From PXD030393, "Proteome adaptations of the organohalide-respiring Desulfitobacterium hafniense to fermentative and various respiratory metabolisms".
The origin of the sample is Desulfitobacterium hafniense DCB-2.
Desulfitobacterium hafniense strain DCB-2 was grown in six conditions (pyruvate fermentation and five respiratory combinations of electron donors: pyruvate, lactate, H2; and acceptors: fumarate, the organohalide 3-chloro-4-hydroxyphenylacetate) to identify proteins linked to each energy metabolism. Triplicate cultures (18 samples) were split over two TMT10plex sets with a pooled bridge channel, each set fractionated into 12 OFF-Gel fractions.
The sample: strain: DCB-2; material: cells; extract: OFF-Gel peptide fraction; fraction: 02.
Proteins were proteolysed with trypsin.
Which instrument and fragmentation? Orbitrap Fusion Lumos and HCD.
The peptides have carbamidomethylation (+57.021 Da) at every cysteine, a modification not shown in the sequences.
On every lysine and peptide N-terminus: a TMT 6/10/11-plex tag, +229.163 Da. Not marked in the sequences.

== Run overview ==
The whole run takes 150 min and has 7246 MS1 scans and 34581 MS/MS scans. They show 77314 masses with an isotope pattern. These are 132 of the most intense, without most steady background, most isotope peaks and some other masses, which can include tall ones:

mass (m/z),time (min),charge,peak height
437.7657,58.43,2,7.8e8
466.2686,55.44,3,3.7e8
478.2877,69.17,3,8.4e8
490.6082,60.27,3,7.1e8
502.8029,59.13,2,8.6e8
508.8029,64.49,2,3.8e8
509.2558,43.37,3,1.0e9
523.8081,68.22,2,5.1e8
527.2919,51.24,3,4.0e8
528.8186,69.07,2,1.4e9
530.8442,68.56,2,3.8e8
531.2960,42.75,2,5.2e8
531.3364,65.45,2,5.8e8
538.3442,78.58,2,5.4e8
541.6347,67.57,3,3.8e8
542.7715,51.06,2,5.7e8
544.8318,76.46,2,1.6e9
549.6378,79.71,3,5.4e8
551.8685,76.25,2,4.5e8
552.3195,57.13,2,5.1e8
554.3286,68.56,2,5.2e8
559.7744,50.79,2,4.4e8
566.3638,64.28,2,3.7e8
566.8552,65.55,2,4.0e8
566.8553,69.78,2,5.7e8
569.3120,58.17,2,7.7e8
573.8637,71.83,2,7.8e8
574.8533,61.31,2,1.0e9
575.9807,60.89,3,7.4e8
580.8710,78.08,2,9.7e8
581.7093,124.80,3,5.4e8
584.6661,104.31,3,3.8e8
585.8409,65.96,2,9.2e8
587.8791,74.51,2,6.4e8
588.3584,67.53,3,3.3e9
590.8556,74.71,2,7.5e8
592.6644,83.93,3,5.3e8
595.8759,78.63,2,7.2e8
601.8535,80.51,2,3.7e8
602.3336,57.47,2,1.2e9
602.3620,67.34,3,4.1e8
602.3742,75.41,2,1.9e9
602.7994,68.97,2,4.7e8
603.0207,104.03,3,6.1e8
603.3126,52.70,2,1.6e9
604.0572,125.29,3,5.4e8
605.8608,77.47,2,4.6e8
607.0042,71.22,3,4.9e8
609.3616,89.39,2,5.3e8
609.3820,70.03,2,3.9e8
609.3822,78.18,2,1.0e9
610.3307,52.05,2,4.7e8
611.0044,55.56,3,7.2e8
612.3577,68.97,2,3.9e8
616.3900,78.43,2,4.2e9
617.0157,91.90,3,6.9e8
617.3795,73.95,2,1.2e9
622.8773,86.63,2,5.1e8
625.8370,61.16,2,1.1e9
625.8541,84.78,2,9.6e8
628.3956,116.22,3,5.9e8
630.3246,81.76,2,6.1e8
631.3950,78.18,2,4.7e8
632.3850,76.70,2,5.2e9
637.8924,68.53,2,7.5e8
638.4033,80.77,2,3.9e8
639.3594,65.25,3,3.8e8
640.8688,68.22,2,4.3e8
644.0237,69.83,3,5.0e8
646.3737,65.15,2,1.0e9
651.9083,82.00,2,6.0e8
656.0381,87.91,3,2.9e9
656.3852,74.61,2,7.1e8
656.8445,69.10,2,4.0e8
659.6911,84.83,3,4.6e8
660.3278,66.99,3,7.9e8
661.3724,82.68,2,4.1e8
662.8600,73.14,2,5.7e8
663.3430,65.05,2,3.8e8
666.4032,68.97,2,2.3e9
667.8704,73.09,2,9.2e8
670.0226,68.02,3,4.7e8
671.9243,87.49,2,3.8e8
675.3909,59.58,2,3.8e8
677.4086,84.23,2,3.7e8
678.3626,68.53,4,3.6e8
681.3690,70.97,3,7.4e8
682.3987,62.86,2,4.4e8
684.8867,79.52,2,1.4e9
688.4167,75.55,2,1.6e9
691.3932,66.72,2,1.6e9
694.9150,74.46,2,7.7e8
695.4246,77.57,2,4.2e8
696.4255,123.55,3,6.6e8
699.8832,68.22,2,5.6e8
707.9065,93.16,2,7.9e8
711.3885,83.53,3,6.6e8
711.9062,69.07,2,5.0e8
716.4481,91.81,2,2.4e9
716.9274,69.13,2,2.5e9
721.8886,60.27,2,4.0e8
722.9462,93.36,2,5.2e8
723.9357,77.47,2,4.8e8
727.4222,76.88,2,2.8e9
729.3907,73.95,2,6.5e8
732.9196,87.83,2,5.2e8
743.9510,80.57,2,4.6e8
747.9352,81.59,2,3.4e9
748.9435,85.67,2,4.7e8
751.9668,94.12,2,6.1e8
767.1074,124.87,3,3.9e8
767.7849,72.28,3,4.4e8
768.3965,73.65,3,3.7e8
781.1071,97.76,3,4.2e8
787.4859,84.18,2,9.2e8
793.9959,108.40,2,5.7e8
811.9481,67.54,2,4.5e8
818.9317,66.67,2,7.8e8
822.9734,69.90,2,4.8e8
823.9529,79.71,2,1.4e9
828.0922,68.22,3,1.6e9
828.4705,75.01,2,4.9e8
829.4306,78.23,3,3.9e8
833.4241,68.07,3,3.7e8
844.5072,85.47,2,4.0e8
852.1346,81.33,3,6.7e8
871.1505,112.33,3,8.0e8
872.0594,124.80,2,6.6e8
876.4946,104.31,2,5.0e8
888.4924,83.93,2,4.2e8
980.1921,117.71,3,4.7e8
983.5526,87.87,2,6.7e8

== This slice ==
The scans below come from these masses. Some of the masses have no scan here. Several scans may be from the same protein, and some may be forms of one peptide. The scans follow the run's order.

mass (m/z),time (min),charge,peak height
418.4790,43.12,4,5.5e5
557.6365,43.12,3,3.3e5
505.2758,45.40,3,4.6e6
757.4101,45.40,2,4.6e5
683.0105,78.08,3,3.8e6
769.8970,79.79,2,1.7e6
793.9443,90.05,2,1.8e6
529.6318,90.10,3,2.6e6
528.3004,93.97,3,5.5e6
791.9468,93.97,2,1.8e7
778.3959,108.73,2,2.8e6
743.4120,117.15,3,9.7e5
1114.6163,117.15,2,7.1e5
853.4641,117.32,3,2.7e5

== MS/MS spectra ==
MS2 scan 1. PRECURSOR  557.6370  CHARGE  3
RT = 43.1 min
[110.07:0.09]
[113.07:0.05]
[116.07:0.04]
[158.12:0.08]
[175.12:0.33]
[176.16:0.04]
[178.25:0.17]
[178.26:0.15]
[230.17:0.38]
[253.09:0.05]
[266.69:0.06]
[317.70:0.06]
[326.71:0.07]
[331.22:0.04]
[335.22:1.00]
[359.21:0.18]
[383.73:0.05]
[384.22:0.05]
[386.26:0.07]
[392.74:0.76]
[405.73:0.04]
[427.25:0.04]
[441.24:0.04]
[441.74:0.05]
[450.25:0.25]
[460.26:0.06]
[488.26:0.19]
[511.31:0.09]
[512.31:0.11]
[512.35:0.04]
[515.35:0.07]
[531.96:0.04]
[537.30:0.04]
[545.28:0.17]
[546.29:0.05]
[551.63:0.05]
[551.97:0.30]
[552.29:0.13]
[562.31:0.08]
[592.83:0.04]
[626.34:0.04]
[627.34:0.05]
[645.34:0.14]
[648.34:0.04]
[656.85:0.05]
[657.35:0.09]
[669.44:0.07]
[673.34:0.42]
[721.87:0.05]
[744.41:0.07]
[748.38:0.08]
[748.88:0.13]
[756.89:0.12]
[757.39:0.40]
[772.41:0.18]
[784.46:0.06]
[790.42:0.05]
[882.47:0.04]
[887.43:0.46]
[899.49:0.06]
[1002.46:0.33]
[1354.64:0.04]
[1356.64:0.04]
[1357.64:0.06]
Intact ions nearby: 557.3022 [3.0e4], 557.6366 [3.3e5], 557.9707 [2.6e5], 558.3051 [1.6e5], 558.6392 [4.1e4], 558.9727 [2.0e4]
Proposed sequence: EEGQVN[+0.9840]DHKR
Chance of being right: 99%
From: DnaA N-terminal domain-containing protein (Dhaf_1987, B8FRB2)
Explained peaks: 175.12 -> y(1); 266.69 -> y(2)²⁺; 669.44 -> y(3); 335.22 -> y(3)²⁺; 784.46 -> y(4); 392.74 -> y(4)²⁺; 899.49 -> y(5); 450.25 -> y(5)²⁺; 656.85 -> y(9)²⁺; 359.21 -> b(1); 488.26 -> b(2); 545.28 -> b(3); 673.34 -> b(4); 772.41 -> b(5); 887.43 -> b(6); 1002.46 -> b(7); 515.35 -> y(2)-NH3; 326.71 -> y(3)-NH3²⁺; 383.73 -> y(4)-H2O²⁺; 384.22 -> y(4)-NH3²⁺; 882.47 -> y(5)-NH3; 441.24 -> y(5)-H2O²⁺; 441.74 -> y(5)-NH3²⁺; 331.22 -> a(1); 460.26 -> a(2); 645.34 -> a(4); 744.41 -> a(5); 551.63 -> precursor-H2O³⁺; 253.09 -> int. DH; 110.07 -> imm. H; 230.17 -> whole tag

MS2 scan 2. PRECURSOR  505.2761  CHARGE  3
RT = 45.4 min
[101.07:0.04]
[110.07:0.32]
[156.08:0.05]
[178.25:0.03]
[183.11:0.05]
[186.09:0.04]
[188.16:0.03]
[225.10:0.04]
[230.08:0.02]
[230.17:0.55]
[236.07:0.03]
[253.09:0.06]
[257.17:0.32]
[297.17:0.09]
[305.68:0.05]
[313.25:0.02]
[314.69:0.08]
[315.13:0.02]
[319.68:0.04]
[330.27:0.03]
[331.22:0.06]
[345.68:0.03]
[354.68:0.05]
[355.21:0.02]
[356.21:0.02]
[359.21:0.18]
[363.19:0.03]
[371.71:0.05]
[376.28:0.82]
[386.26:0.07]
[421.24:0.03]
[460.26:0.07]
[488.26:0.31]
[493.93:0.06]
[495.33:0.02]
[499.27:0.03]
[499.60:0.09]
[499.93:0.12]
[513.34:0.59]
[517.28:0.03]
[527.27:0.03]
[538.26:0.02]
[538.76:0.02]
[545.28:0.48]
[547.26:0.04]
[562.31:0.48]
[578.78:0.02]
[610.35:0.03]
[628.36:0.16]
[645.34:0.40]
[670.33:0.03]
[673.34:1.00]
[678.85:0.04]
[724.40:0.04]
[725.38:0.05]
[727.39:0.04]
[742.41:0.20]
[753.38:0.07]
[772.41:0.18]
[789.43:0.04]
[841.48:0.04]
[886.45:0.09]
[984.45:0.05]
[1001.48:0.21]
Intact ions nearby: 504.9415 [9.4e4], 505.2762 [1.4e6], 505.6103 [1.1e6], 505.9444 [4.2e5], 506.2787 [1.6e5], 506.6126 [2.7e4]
Relative to scan 1, this peptide measures about 157.08 Da lighter. Recurring here: scan 1's b(1), b(2), b(3), b(4) and b(5). Shifted by that mass, divided by the ion's charge: that scan's y(5) to 742.41 (y(4) here), y(5)²⁺ to 371.71 (y(4)²⁺ here).
Proposed sequence: EEGQVNDHK
Chance of being right: 99%
From: DnaA N-terminal domain-containing protein (Dhaf_1987, B8FRB2)
Explained peaks: 376.28 -> y(1); 513.34 -> y(2); 257.17 -> y(2)²⁺; 628.36 -> y(3); 314.69 -> y(3)²⁺; 742.41 -> y(4); 371.71 -> y(4)²⁺; 841.48 -> y(5); 421.24 -> y(5)²⁺; 359.21 -> b(1); 488.26 -> b(2); 545.28 -> b(3); 673.34 -> b(4); 772.41 -> b(5); 886.45 -> b(6); 1001.48 -> b(7); 495.33 -> y(2)-H2O; 610.35 -> y(3)-H2O; 305.68 -> y(3)-H2O²⁺; 724.40 -> y(4)-H2O; 725.38 -> y(4)-NH3; 363.19 -> y(4)-NH3²⁺; 527.27 -> b(3)-H2O; 984.45 -> b(7)-NH3; 331.22 -> a(1); 460.26 -> a(2); 517.28 -> a(3); 645.34 -> a(4); 499.27 -> precursor-H2O³⁺; 499.60 -> precursor-NH3³⁺; 186.09 -> int. GQ; 225.10 -> int. DH-CO; 230.08 -> int. ND; 253.09 -> int. DH; 315.13 -> int. EGQ; 101.07 -> imm. Q; 110.07 -> imm. H; 230.17 -> whole tag; 499.93 -> precursor-NH3³⁺ iso1

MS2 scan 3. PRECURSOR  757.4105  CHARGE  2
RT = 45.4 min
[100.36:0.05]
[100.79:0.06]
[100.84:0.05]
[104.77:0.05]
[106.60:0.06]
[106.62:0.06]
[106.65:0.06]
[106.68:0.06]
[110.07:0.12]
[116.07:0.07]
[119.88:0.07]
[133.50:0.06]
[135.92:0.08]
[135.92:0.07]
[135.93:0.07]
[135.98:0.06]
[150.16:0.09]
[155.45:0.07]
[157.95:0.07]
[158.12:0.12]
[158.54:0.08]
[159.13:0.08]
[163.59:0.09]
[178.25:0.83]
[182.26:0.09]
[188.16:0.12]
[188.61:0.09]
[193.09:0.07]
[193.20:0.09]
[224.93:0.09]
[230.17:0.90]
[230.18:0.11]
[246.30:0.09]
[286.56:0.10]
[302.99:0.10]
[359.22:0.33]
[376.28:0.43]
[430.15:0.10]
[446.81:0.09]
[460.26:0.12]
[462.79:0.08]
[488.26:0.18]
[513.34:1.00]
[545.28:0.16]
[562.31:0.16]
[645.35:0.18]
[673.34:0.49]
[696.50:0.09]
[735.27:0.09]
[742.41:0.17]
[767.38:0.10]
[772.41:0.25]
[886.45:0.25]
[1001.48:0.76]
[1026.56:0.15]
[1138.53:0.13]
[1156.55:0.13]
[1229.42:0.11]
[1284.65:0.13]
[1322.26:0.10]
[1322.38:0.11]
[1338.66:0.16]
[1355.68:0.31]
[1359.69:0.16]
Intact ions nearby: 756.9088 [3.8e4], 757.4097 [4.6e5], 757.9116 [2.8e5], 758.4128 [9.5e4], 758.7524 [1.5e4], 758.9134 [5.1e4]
The same neutral mass as scan 2, in a different charge state and at about the same time. The peaks in common include that scan's b(3), b(4), b(5), b(6), b(7), y(1), y(2) and y(4).
Proposed sequence: EEGQVNDHK
Chance of being right: 99%
From: DnaA N-terminal domain-containing protein (Dhaf_1987, B8FRB2)
Explained peaks: 376.28 -> y(1); 513.34 -> y(2); 742.41 -> y(4); 1026.56 -> y(7); 359.22 -> b(1); 488.26 -> b(2); 545.28 -> b(3); 673.34 -> b(4); 772.41 -> b(5); 886.45 -> b(6); 1001.48 -> b(7); 1138.53 -> b(8); 460.26 -> a(2); 645.35 -> a(4); 110.07 -> imm. H; 230.17 -> whole tag

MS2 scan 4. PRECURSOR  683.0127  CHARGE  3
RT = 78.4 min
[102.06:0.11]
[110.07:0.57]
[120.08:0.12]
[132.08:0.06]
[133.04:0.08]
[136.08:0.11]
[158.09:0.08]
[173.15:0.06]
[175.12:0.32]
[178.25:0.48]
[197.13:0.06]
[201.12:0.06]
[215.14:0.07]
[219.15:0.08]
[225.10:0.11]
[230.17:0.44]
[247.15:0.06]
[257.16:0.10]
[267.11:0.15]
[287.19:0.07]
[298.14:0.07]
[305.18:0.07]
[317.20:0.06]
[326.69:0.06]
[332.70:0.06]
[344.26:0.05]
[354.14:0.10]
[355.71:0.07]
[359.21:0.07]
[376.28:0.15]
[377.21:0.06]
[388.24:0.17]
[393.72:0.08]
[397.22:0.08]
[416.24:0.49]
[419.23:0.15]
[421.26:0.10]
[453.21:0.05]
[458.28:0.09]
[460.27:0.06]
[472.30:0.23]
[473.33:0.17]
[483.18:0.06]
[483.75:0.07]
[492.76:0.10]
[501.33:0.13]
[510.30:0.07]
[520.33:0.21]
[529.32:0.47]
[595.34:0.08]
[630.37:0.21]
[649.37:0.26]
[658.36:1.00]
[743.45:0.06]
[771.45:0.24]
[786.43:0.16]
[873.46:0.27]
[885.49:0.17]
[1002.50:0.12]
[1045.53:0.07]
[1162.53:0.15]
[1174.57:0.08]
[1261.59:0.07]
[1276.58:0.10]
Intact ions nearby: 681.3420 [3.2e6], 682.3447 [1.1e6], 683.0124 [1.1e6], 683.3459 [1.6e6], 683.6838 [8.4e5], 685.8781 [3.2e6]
Proposed sequence: GELEINCESHEVFVR
Chance of being right: 99%
From: Stage 0 sporulation protein A homolog (Dhaf_1285, B8G223)
Explained peaks: 175.12 -> y(1); 421.26 -> y(3); 520.33 -> y(4); 649.37 -> y(5); 786.43 -> y(6); 393.72 -> y(6)²⁺; 873.46 -> y(7); 1002.50 -> y(8); 1162.53 -> y(9); 1276.58 -> y(10); 287.19 -> b(1); 416.24 -> b(2); 529.32 -> b(3); 658.36 -> b(4); 771.45 -> b(5); 885.49 -> b(6); 1045.53 -> b(7); 1174.57 -> b(8); 1261.59 -> b(9); 158.09 -> y(1)-NH3; 257.16 -> y(2)-NH3; 388.24 -> a(2); 501.33 -> a(3); 630.37 -> a(4); 743.45 -> a(5); 219.15 -> int. VF-CO; 225.10 -> int. SH; 247.15 -> int. VF; 267.11 -> int. HE; 354.14 -> int. ESH; 453.21 -> int. SHEV; 483.18 -> int. ESHE; 102.06 -> imm. E; 110.07 -> imm. H; 120.08 -> imm. F; 133.04 -> imm. C(cam); 230.17 -> whole tag

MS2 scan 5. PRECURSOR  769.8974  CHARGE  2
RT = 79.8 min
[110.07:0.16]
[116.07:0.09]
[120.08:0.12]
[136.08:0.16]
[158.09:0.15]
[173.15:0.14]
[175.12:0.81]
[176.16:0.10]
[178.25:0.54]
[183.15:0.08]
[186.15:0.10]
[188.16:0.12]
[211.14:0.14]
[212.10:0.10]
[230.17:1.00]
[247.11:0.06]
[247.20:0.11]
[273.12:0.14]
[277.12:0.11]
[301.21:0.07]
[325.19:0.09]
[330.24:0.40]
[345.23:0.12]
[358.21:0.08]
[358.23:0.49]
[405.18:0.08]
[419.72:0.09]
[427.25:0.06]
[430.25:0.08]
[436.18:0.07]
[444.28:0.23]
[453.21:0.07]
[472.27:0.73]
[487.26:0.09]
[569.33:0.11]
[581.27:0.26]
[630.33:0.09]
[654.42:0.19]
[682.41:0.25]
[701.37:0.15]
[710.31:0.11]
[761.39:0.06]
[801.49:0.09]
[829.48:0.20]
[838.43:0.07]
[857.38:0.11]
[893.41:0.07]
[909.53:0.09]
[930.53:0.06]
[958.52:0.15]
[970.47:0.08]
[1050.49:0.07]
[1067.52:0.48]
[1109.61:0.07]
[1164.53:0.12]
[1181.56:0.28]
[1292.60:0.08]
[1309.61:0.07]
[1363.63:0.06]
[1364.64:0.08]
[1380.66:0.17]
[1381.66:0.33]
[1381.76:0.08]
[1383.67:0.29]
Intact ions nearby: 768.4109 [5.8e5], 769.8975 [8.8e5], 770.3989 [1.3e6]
Proposed sequence: QNPLFEQYDR
Chance of being right: 99%
From: Phosphomethylpyrimidine synthase (thiC, B8FUD2)
Explained peaks: 175.12 -> y(1); 453.21 -> y(3); 581.27 -> y(4); 710.31 -> y(5); 857.38 -> y(6); 970.47 -> y(7); 1067.52 -> y(8); 1181.56 -> y(9); 358.23 -> b(1); 472.27 -> b(2); 569.33 -> b(3); 682.41 -> b(4); 829.48 -> b(5); 958.52 -> b(6); 158.09 -> y(1)-NH3; 273.12 -> y(2)-NH3; 436.18 -> y(3)-NH3; 1050.49 -> y(8)-NH3; 1164.53 -> y(9)-NH3; 330.24 -> a(1); 444.28 -> a(2); 654.42 -> a(4); 801.49 -> a(5); 930.53 -> a(6); 761.39 -> precursor-NH3²⁺; 183.15 -> int. PL-CO; 211.14 -> int. PL; 212.10 -> int. NP; 277.12 -> int. FE; 325.19 -> int. NPL; 358.21 -> int. PLF; 405.18 -> int. FEQ; 487.26 -> int. PLFE; 120.08 -> imm. F; 136.08 -> imm. Y; 230.17 -> whole tag

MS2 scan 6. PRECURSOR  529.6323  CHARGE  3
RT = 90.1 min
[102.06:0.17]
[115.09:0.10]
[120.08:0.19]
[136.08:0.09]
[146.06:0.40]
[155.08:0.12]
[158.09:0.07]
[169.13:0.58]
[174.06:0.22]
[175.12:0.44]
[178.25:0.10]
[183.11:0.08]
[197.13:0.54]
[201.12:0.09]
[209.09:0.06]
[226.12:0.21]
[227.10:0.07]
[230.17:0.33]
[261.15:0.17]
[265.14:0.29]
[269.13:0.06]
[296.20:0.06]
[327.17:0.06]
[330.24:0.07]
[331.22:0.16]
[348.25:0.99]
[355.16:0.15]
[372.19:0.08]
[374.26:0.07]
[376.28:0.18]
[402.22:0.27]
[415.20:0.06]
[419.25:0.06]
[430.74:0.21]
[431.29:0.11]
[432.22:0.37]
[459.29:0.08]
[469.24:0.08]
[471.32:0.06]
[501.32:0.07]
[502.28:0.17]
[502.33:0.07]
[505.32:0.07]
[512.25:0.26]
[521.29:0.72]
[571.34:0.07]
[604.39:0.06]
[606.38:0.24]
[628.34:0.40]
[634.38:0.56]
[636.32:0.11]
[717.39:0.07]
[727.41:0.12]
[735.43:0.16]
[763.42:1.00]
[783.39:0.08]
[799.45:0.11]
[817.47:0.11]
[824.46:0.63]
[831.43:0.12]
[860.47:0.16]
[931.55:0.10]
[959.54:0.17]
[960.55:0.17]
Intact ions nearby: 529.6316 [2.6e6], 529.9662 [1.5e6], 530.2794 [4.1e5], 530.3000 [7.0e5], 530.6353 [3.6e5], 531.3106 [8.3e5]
Proposed sequence: TW[+3.9949]IEPVVPGAER
Chance of being right: 90%
From: DnaA N-terminal domain-containing protein (Dhaf_1987, B8FRB2)
Explained peaks: 175.12 -> y(1); 432.22 -> y(4); 265.14 -> y(5)²⁺; 628.34 -> y(6); 727.41 -> y(7); 824.46 -> y(8); 331.22 -> b(1); 521.29 -> b(2); 634.38 -> b(3); 763.42 -> b(4); 860.47 -> b(5); 959.54 -> b(6); 158.09 -> y(1)-NH3; 415.20 -> y(4)-NH3; 512.25 -> y(5)-NH3; 606.38 -> a(3); 735.43 -> a(4); 931.55 -> a(6); 155.08 -> int. PG; 169.13 -> int. PV-CO; 197.13 -> int. PV; 209.09 -> int. EP-H2O; 226.12 -> int. PGA; 227.10 -> int. EP; 296.20 -> int. PVV; 355.16 -> int. PGAE; 102.06 -> imm. E; 230.17 -> whole tag; 960.55 -> b(6) iso1

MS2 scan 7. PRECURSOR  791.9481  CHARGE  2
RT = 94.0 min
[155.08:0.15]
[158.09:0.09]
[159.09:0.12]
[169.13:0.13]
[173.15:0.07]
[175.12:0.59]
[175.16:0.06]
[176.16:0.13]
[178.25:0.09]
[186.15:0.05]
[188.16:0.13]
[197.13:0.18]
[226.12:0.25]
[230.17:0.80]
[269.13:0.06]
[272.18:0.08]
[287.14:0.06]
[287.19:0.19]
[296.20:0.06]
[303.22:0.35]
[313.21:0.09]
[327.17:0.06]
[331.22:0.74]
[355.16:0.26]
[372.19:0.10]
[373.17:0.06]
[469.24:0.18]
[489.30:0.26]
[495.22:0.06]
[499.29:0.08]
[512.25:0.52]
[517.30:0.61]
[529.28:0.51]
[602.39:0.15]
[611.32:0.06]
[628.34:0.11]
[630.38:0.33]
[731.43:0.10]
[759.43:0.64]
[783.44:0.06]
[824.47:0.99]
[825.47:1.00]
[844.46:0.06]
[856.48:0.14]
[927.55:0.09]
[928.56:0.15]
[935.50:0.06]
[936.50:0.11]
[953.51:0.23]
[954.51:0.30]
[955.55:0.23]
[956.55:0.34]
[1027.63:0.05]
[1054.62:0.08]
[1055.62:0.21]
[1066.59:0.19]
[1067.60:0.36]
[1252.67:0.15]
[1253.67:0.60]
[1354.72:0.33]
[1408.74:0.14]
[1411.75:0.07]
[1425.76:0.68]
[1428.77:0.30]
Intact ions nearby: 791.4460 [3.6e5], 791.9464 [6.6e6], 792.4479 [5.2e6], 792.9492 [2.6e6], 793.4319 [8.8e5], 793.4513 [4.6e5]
Relative to scan 6, this peptide measures about 3.99 Da lighter. Shared peaks include that scan's b(1), y(1), y(6) and y(8). Shifted by that mass: scan 6's b(2) to 517.30, b(3) to 630.38, b(4) to 759.43, b(5) to 856.48, b(6) to 955.55.
Proposed sequence: TWIEPVVPGAER
Chance of being right: 99%
From: DnaA N-terminal domain-containing protein (Dhaf_1987, B8FRB2)
Explained peaks: 175.12 -> y(1); 529.28 -> y(5); 628.34 -> y(6); 824.47 -> y(8); 953.51 -> y(9); 1066.59 -> y(10); 1252.67 -> y(11); 331.22 -> b(1); 517.30 -> b(2); 630.38 -> b(3); 759.43 -> b(4); 856.48 -> b(5); 955.55 -> b(6); 1054.62 -> b(7); 158.09 -> y(1)-NH3; 287.14 -> y(2)-NH3; 512.25 -> y(5)-NH3; 611.32 -> y(6)-NH3; 935.50 -> y(9)-H2O; 499.29 -> b(2)-H2O; 303.22 -> a(1); 489.30 -> a(2); 602.39 -> a(3); 731.43 -> a(4); 927.55 -> a(6); 155.08 -> int. PG; 169.13 -> int. PV-CO; 197.13 -> int. PV; 226.12 -> int. PGA; 296.20 -> int. PVV; 355.16 -> int. PGAE; 159.09 -> imm. W; 230.17 -> whole tag; 825.47 -> y(8) iso1

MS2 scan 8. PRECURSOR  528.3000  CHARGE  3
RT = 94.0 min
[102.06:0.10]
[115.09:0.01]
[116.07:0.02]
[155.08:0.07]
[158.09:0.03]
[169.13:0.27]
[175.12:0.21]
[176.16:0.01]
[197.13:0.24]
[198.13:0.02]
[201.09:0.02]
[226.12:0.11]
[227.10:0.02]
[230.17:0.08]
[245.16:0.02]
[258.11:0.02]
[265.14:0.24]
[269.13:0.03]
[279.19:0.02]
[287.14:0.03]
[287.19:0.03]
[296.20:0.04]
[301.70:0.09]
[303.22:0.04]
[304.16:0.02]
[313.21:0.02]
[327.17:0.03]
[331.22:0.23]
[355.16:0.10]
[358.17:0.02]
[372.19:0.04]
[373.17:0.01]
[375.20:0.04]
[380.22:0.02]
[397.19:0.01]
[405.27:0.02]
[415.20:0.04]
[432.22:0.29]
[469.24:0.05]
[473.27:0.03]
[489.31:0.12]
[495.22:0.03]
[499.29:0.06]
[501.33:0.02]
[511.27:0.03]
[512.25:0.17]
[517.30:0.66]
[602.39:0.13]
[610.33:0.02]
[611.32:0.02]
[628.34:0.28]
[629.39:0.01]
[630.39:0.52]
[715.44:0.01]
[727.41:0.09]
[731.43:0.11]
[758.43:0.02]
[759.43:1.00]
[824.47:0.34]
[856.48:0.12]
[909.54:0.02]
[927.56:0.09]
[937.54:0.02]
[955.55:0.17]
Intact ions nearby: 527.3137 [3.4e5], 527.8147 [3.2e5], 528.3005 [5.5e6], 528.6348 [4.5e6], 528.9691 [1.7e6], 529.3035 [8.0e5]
The same neutral mass as scan 7, in a different charge state and at about the same time. Shared peaks include that scan's b(2), b(3), b(4), b(5), b(6), y(1), y(6) and y(8).
Proposed sequence: TWIEPVVPGAER
Chance of being right: 99%
From: DnaA N-terminal domain-containing protein (Dhaf_1987, B8FRB2)
Explained peaks: 175.12 -> y(1); 304.16 -> y(2); 375.20 -> y(3); 432.22 -> y(4); 265.14 -> y(5)²⁺; 628.34 -> y(6); 727.41 -> y(7); 824.47 -> y(8); 331.22 -> b(1); 517.30 -> b(2); 630.39 -> b(3); 759.43 -> b(4); 856.48 -> b(5); 955.55 -> b(6); 158.09 -> y(1)-NH3; 287.14 -> y(2)-NH3; 358.17 -> y(3)-NH3; 415.20 -> y(4)-NH3; 511.27 -> y(5)-H2O; 512.25 -> y(5)-NH3; 610.33 -> y(6)-H2O; 611.32 -> y(6)-NH3; 499.29 -> b(2)-H2O; 937.54 -> b(6)-H2O; 303.22 -> a(1); 489.31 -> a(2); 602.39 -> a(3); 731.43 -> a(4); 927.56 -> a(6); 155.08 -> int. PG; 169.13 -> int. PV-CO; 197.13 -> int. PV; 201.09 -> int. AE; 226.12 -> int. PGA; 227.10 -> int. EP; 258.11 -> int. GAE; 296.20 -> int. PVV; 355.16 -> int. PGAE; 102.06 -> imm. E; 230.17 -> whole tag

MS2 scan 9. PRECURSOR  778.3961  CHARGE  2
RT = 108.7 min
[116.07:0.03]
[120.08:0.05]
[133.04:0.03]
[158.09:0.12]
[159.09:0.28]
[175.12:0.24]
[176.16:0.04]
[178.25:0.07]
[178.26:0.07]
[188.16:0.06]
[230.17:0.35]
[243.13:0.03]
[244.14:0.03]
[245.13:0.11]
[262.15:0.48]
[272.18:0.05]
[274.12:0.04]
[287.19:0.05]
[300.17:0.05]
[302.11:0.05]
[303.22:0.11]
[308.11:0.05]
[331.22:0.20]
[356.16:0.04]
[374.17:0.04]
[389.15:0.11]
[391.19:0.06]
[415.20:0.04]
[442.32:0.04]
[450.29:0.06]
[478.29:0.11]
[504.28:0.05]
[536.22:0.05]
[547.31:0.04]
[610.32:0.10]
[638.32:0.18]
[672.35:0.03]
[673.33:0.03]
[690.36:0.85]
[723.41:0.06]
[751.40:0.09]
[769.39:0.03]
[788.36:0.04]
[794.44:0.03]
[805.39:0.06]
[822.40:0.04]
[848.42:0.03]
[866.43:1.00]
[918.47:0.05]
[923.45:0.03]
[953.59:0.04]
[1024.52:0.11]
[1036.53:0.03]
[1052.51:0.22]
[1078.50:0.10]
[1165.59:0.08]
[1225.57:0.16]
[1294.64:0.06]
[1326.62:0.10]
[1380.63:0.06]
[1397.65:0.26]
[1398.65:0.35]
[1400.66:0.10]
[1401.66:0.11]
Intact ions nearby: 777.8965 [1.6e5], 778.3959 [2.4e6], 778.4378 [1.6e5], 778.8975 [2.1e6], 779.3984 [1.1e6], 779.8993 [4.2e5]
Proposed sequence: TFCLDWLESR
Chance of being right: 99%
From: DnaA N-terminal domain-containing protein (Dhaf_1987, B8FRB2)
Explained peaks: 175.12 -> y(1); 262.15 -> y(2); 391.19 -> y(3); 504.28 -> y(4); 690.36 -> y(5); 805.39 -> y(6); 918.47 -> y(7); 1078.50 -> y(8); 1225.57 -> y(9); 331.22 -> b(1); 478.29 -> b(2); 638.32 -> b(3); 751.40 -> b(4); 866.43 -> b(5); 1052.51 -> b(6); 1165.59 -> b(7); 1294.64 -> b(8); 158.09 -> y(1)-NH3; 244.14 -> y(2)-H2O; 245.13 -> y(2)-NH3; 374.17 -> y(3)-NH3; 672.35 -> y(5)-H2O; 673.33 -> y(5)-NH3; 788.36 -> y(6)-NH3; 848.42 -> b(5)-H2O; 303.22 -> a(1); 450.29 -> a(2); 610.32 -> a(3); 723.41 -> a(4); 1024.52 -> a(6); 769.39 -> precursor-H2O²⁺; 243.13 -> int. LE; 272.18 -> int. WL-CO; 274.12 -> int. CL; 300.17 -> int. WL; 302.11 -> int. DW; 308.11 -> int. FC; 389.15 -> int. CLD; 415.20 -> int. LDW; 536.22 -> int. FCLD; 120.08 -> imm. F; 133.04 -> imm. C(cam); 159.09 -> imm. W; 230.17 -> whole tag

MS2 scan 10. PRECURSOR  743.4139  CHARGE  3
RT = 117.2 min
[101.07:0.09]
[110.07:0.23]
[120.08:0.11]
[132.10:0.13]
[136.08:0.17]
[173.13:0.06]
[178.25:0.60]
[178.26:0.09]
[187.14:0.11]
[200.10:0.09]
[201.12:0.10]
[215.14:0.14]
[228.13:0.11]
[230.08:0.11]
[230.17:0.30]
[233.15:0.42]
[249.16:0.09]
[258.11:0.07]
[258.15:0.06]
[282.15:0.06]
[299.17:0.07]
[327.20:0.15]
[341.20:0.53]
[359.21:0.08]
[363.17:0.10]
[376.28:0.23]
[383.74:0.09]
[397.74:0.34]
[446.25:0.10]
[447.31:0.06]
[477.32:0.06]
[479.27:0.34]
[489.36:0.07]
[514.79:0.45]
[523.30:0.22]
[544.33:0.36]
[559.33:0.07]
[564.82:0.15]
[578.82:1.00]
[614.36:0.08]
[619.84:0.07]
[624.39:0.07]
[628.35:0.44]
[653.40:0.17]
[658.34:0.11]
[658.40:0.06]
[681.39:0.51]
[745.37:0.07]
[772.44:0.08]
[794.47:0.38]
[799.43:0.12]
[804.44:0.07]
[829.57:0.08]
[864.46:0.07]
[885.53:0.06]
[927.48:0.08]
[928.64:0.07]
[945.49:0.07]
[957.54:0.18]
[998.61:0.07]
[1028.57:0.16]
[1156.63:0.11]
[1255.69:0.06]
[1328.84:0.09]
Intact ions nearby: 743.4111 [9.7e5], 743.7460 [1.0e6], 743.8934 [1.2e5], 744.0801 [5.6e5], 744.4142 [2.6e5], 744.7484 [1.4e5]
Proposed sequence: SLNHIYAQVINDELGVTL
Chance of being right: 99%
From: Large ribosomal subunit protein uL18 (rplR, B8G1Y2)
Explained peaks: 132.10 -> y(1); 233.15 -> y(2); 544.33 -> b(3); 681.39 -> b(4); 341.20 -> b(4)²⁺; 794.47 -> b(5); 397.74 -> b(5)²⁺; 957.54 -> b(6); 479.27 -> b(6)²⁺; 1028.57 -> b(7); 514.79 -> b(7)²⁺; 1156.63 -> b(8); 578.82 -> b(8)²⁺; 1255.69 -> b(9); 628.35 -> b(9)²⁺; 799.43 -> b(12)²⁺; 215.14 -> y(2)-H2O; 619.84 -> b(9)-NH3²⁺; 653.40 -> a(4); 173.13 -> int. VT-CO; 200.10 -> int. AQ; 201.12 -> int. VT; 228.13 -> int. LN; 230.08 -> int. ND; 258.15 -> int. GVT; 299.17 -> int. AQV; 327.20 -> int. VIN; 363.17 -> int. YAQ; 101.07 -> imm. Q; 110.07 -> imm. H; 136.08 -> imm. Y; 230.17 -> whole tag

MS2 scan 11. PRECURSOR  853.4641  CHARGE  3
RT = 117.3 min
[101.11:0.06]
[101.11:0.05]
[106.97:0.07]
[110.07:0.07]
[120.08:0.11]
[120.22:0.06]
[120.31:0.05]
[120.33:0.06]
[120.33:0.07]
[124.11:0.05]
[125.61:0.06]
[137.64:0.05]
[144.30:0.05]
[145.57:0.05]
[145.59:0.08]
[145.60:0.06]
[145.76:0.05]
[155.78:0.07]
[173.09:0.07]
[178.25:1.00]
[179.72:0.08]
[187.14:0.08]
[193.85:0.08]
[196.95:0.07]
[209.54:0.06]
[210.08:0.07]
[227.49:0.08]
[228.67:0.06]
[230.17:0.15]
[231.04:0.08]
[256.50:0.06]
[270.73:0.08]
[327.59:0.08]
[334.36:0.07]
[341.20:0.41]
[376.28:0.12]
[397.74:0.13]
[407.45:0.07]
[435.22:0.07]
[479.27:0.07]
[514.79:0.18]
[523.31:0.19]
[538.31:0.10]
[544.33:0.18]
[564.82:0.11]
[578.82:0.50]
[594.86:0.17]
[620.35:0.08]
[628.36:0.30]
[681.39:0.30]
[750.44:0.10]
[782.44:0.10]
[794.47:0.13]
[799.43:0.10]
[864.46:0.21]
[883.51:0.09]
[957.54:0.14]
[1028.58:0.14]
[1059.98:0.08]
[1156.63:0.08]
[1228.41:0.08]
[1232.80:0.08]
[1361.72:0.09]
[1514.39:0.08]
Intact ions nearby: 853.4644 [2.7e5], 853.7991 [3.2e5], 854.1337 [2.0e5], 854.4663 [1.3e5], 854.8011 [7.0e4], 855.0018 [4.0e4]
Compared with scan 10, the neutral mass is about 330.15 Da heavier. Shared peaks include that scan's b(6), b(6)²⁺, b(7), b(7)²⁺, b(8), b(8)²⁺, b(9)²⁺ and b(12)²⁺.
Proposed sequence: SLNHIYAQVINDELGVTLATAS
Chance of being right: 90%
From: Large ribosomal subunit protein uL18 (rplR, B8G1Y2)
Explained peaks: 544.33 -> b(3); 681.39 -> b(4); 341.20 -> b(4)²⁺; 794.47 -> b(5); 397.74 -> b(5)²⁺; 957.54 -> b(6); 479.27 -> b(6)²⁺; 1028.58 -> b(7); 514.79 -> b(7)²⁺; 1156.63 -> b(8); 578.82 -> b(8)²⁺; 628.36 -> b(9)²⁺; 799.43 -> b(12)²⁺; 110.07 -> imm. H; 230.17 -> whole tag

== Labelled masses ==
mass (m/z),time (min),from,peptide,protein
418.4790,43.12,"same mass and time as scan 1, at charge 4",EEGQVN[+0.9840]DHKR,DnaA N-terminal domain-containing protein (B8FRB2)
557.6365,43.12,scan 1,EEGQVN[+0.9840]DHKR,DnaA N-terminal domain-containing protein (B8FRB2)
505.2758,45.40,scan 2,EEGQVNDHK,DnaA N-terminal domain-containing protein (B8FRB2)
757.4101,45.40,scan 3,EEGQVNDHK,DnaA N-terminal domain-containing protein (B8FRB2)
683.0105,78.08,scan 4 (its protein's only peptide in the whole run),GELEINCESHEVFVR,Stage 0 sporulation protein A homolog (B8G223) (rests on one peptide)
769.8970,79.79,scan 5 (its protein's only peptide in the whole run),QNPLFEQYDR,thiC (rests on one peptide)
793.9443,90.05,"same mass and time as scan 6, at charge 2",TW[+3.9949]IEPVVPGAER,DnaA N-terminal domain-containing protein (B8FRB2)
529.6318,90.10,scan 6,TW[+3.9949]IEPVVPGAER,DnaA N-terminal domain-containing protein (B8FRB2)
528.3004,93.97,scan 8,TWIEPVVPGAER,DnaA N-terminal domain-containing protein (B8FRB2)
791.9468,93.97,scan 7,TWIEPVVPGAER,DnaA N-terminal domain-containing protein (B8FRB2)
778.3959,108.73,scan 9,TFCLDWLESR,DnaA N-terminal domain-containing protein (B8FRB2)
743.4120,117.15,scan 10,SLNHIYAQVINDELGVTL,rplR
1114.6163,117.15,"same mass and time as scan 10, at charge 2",SLNHIYAQVINDELGVTL,rplR
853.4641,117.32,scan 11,SLNHIYAQVINDELGVTLATAS,rplR

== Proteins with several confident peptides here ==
- Scans 1, 2, 3, 6, 7, 8 and 9: 4 peptides of DnaA N-terminal domain-containing protein (Dhaf_1987, B8FRB2). These scans cover residues 35-46, 56-65 and 88-97 of its 146 residues.
- Scans 10 and 11: 2 peptides of Large ribosomal subunit protein uL18 (rplR, B8G1Y2). These scans cover residues 36-57 of its 122 residues.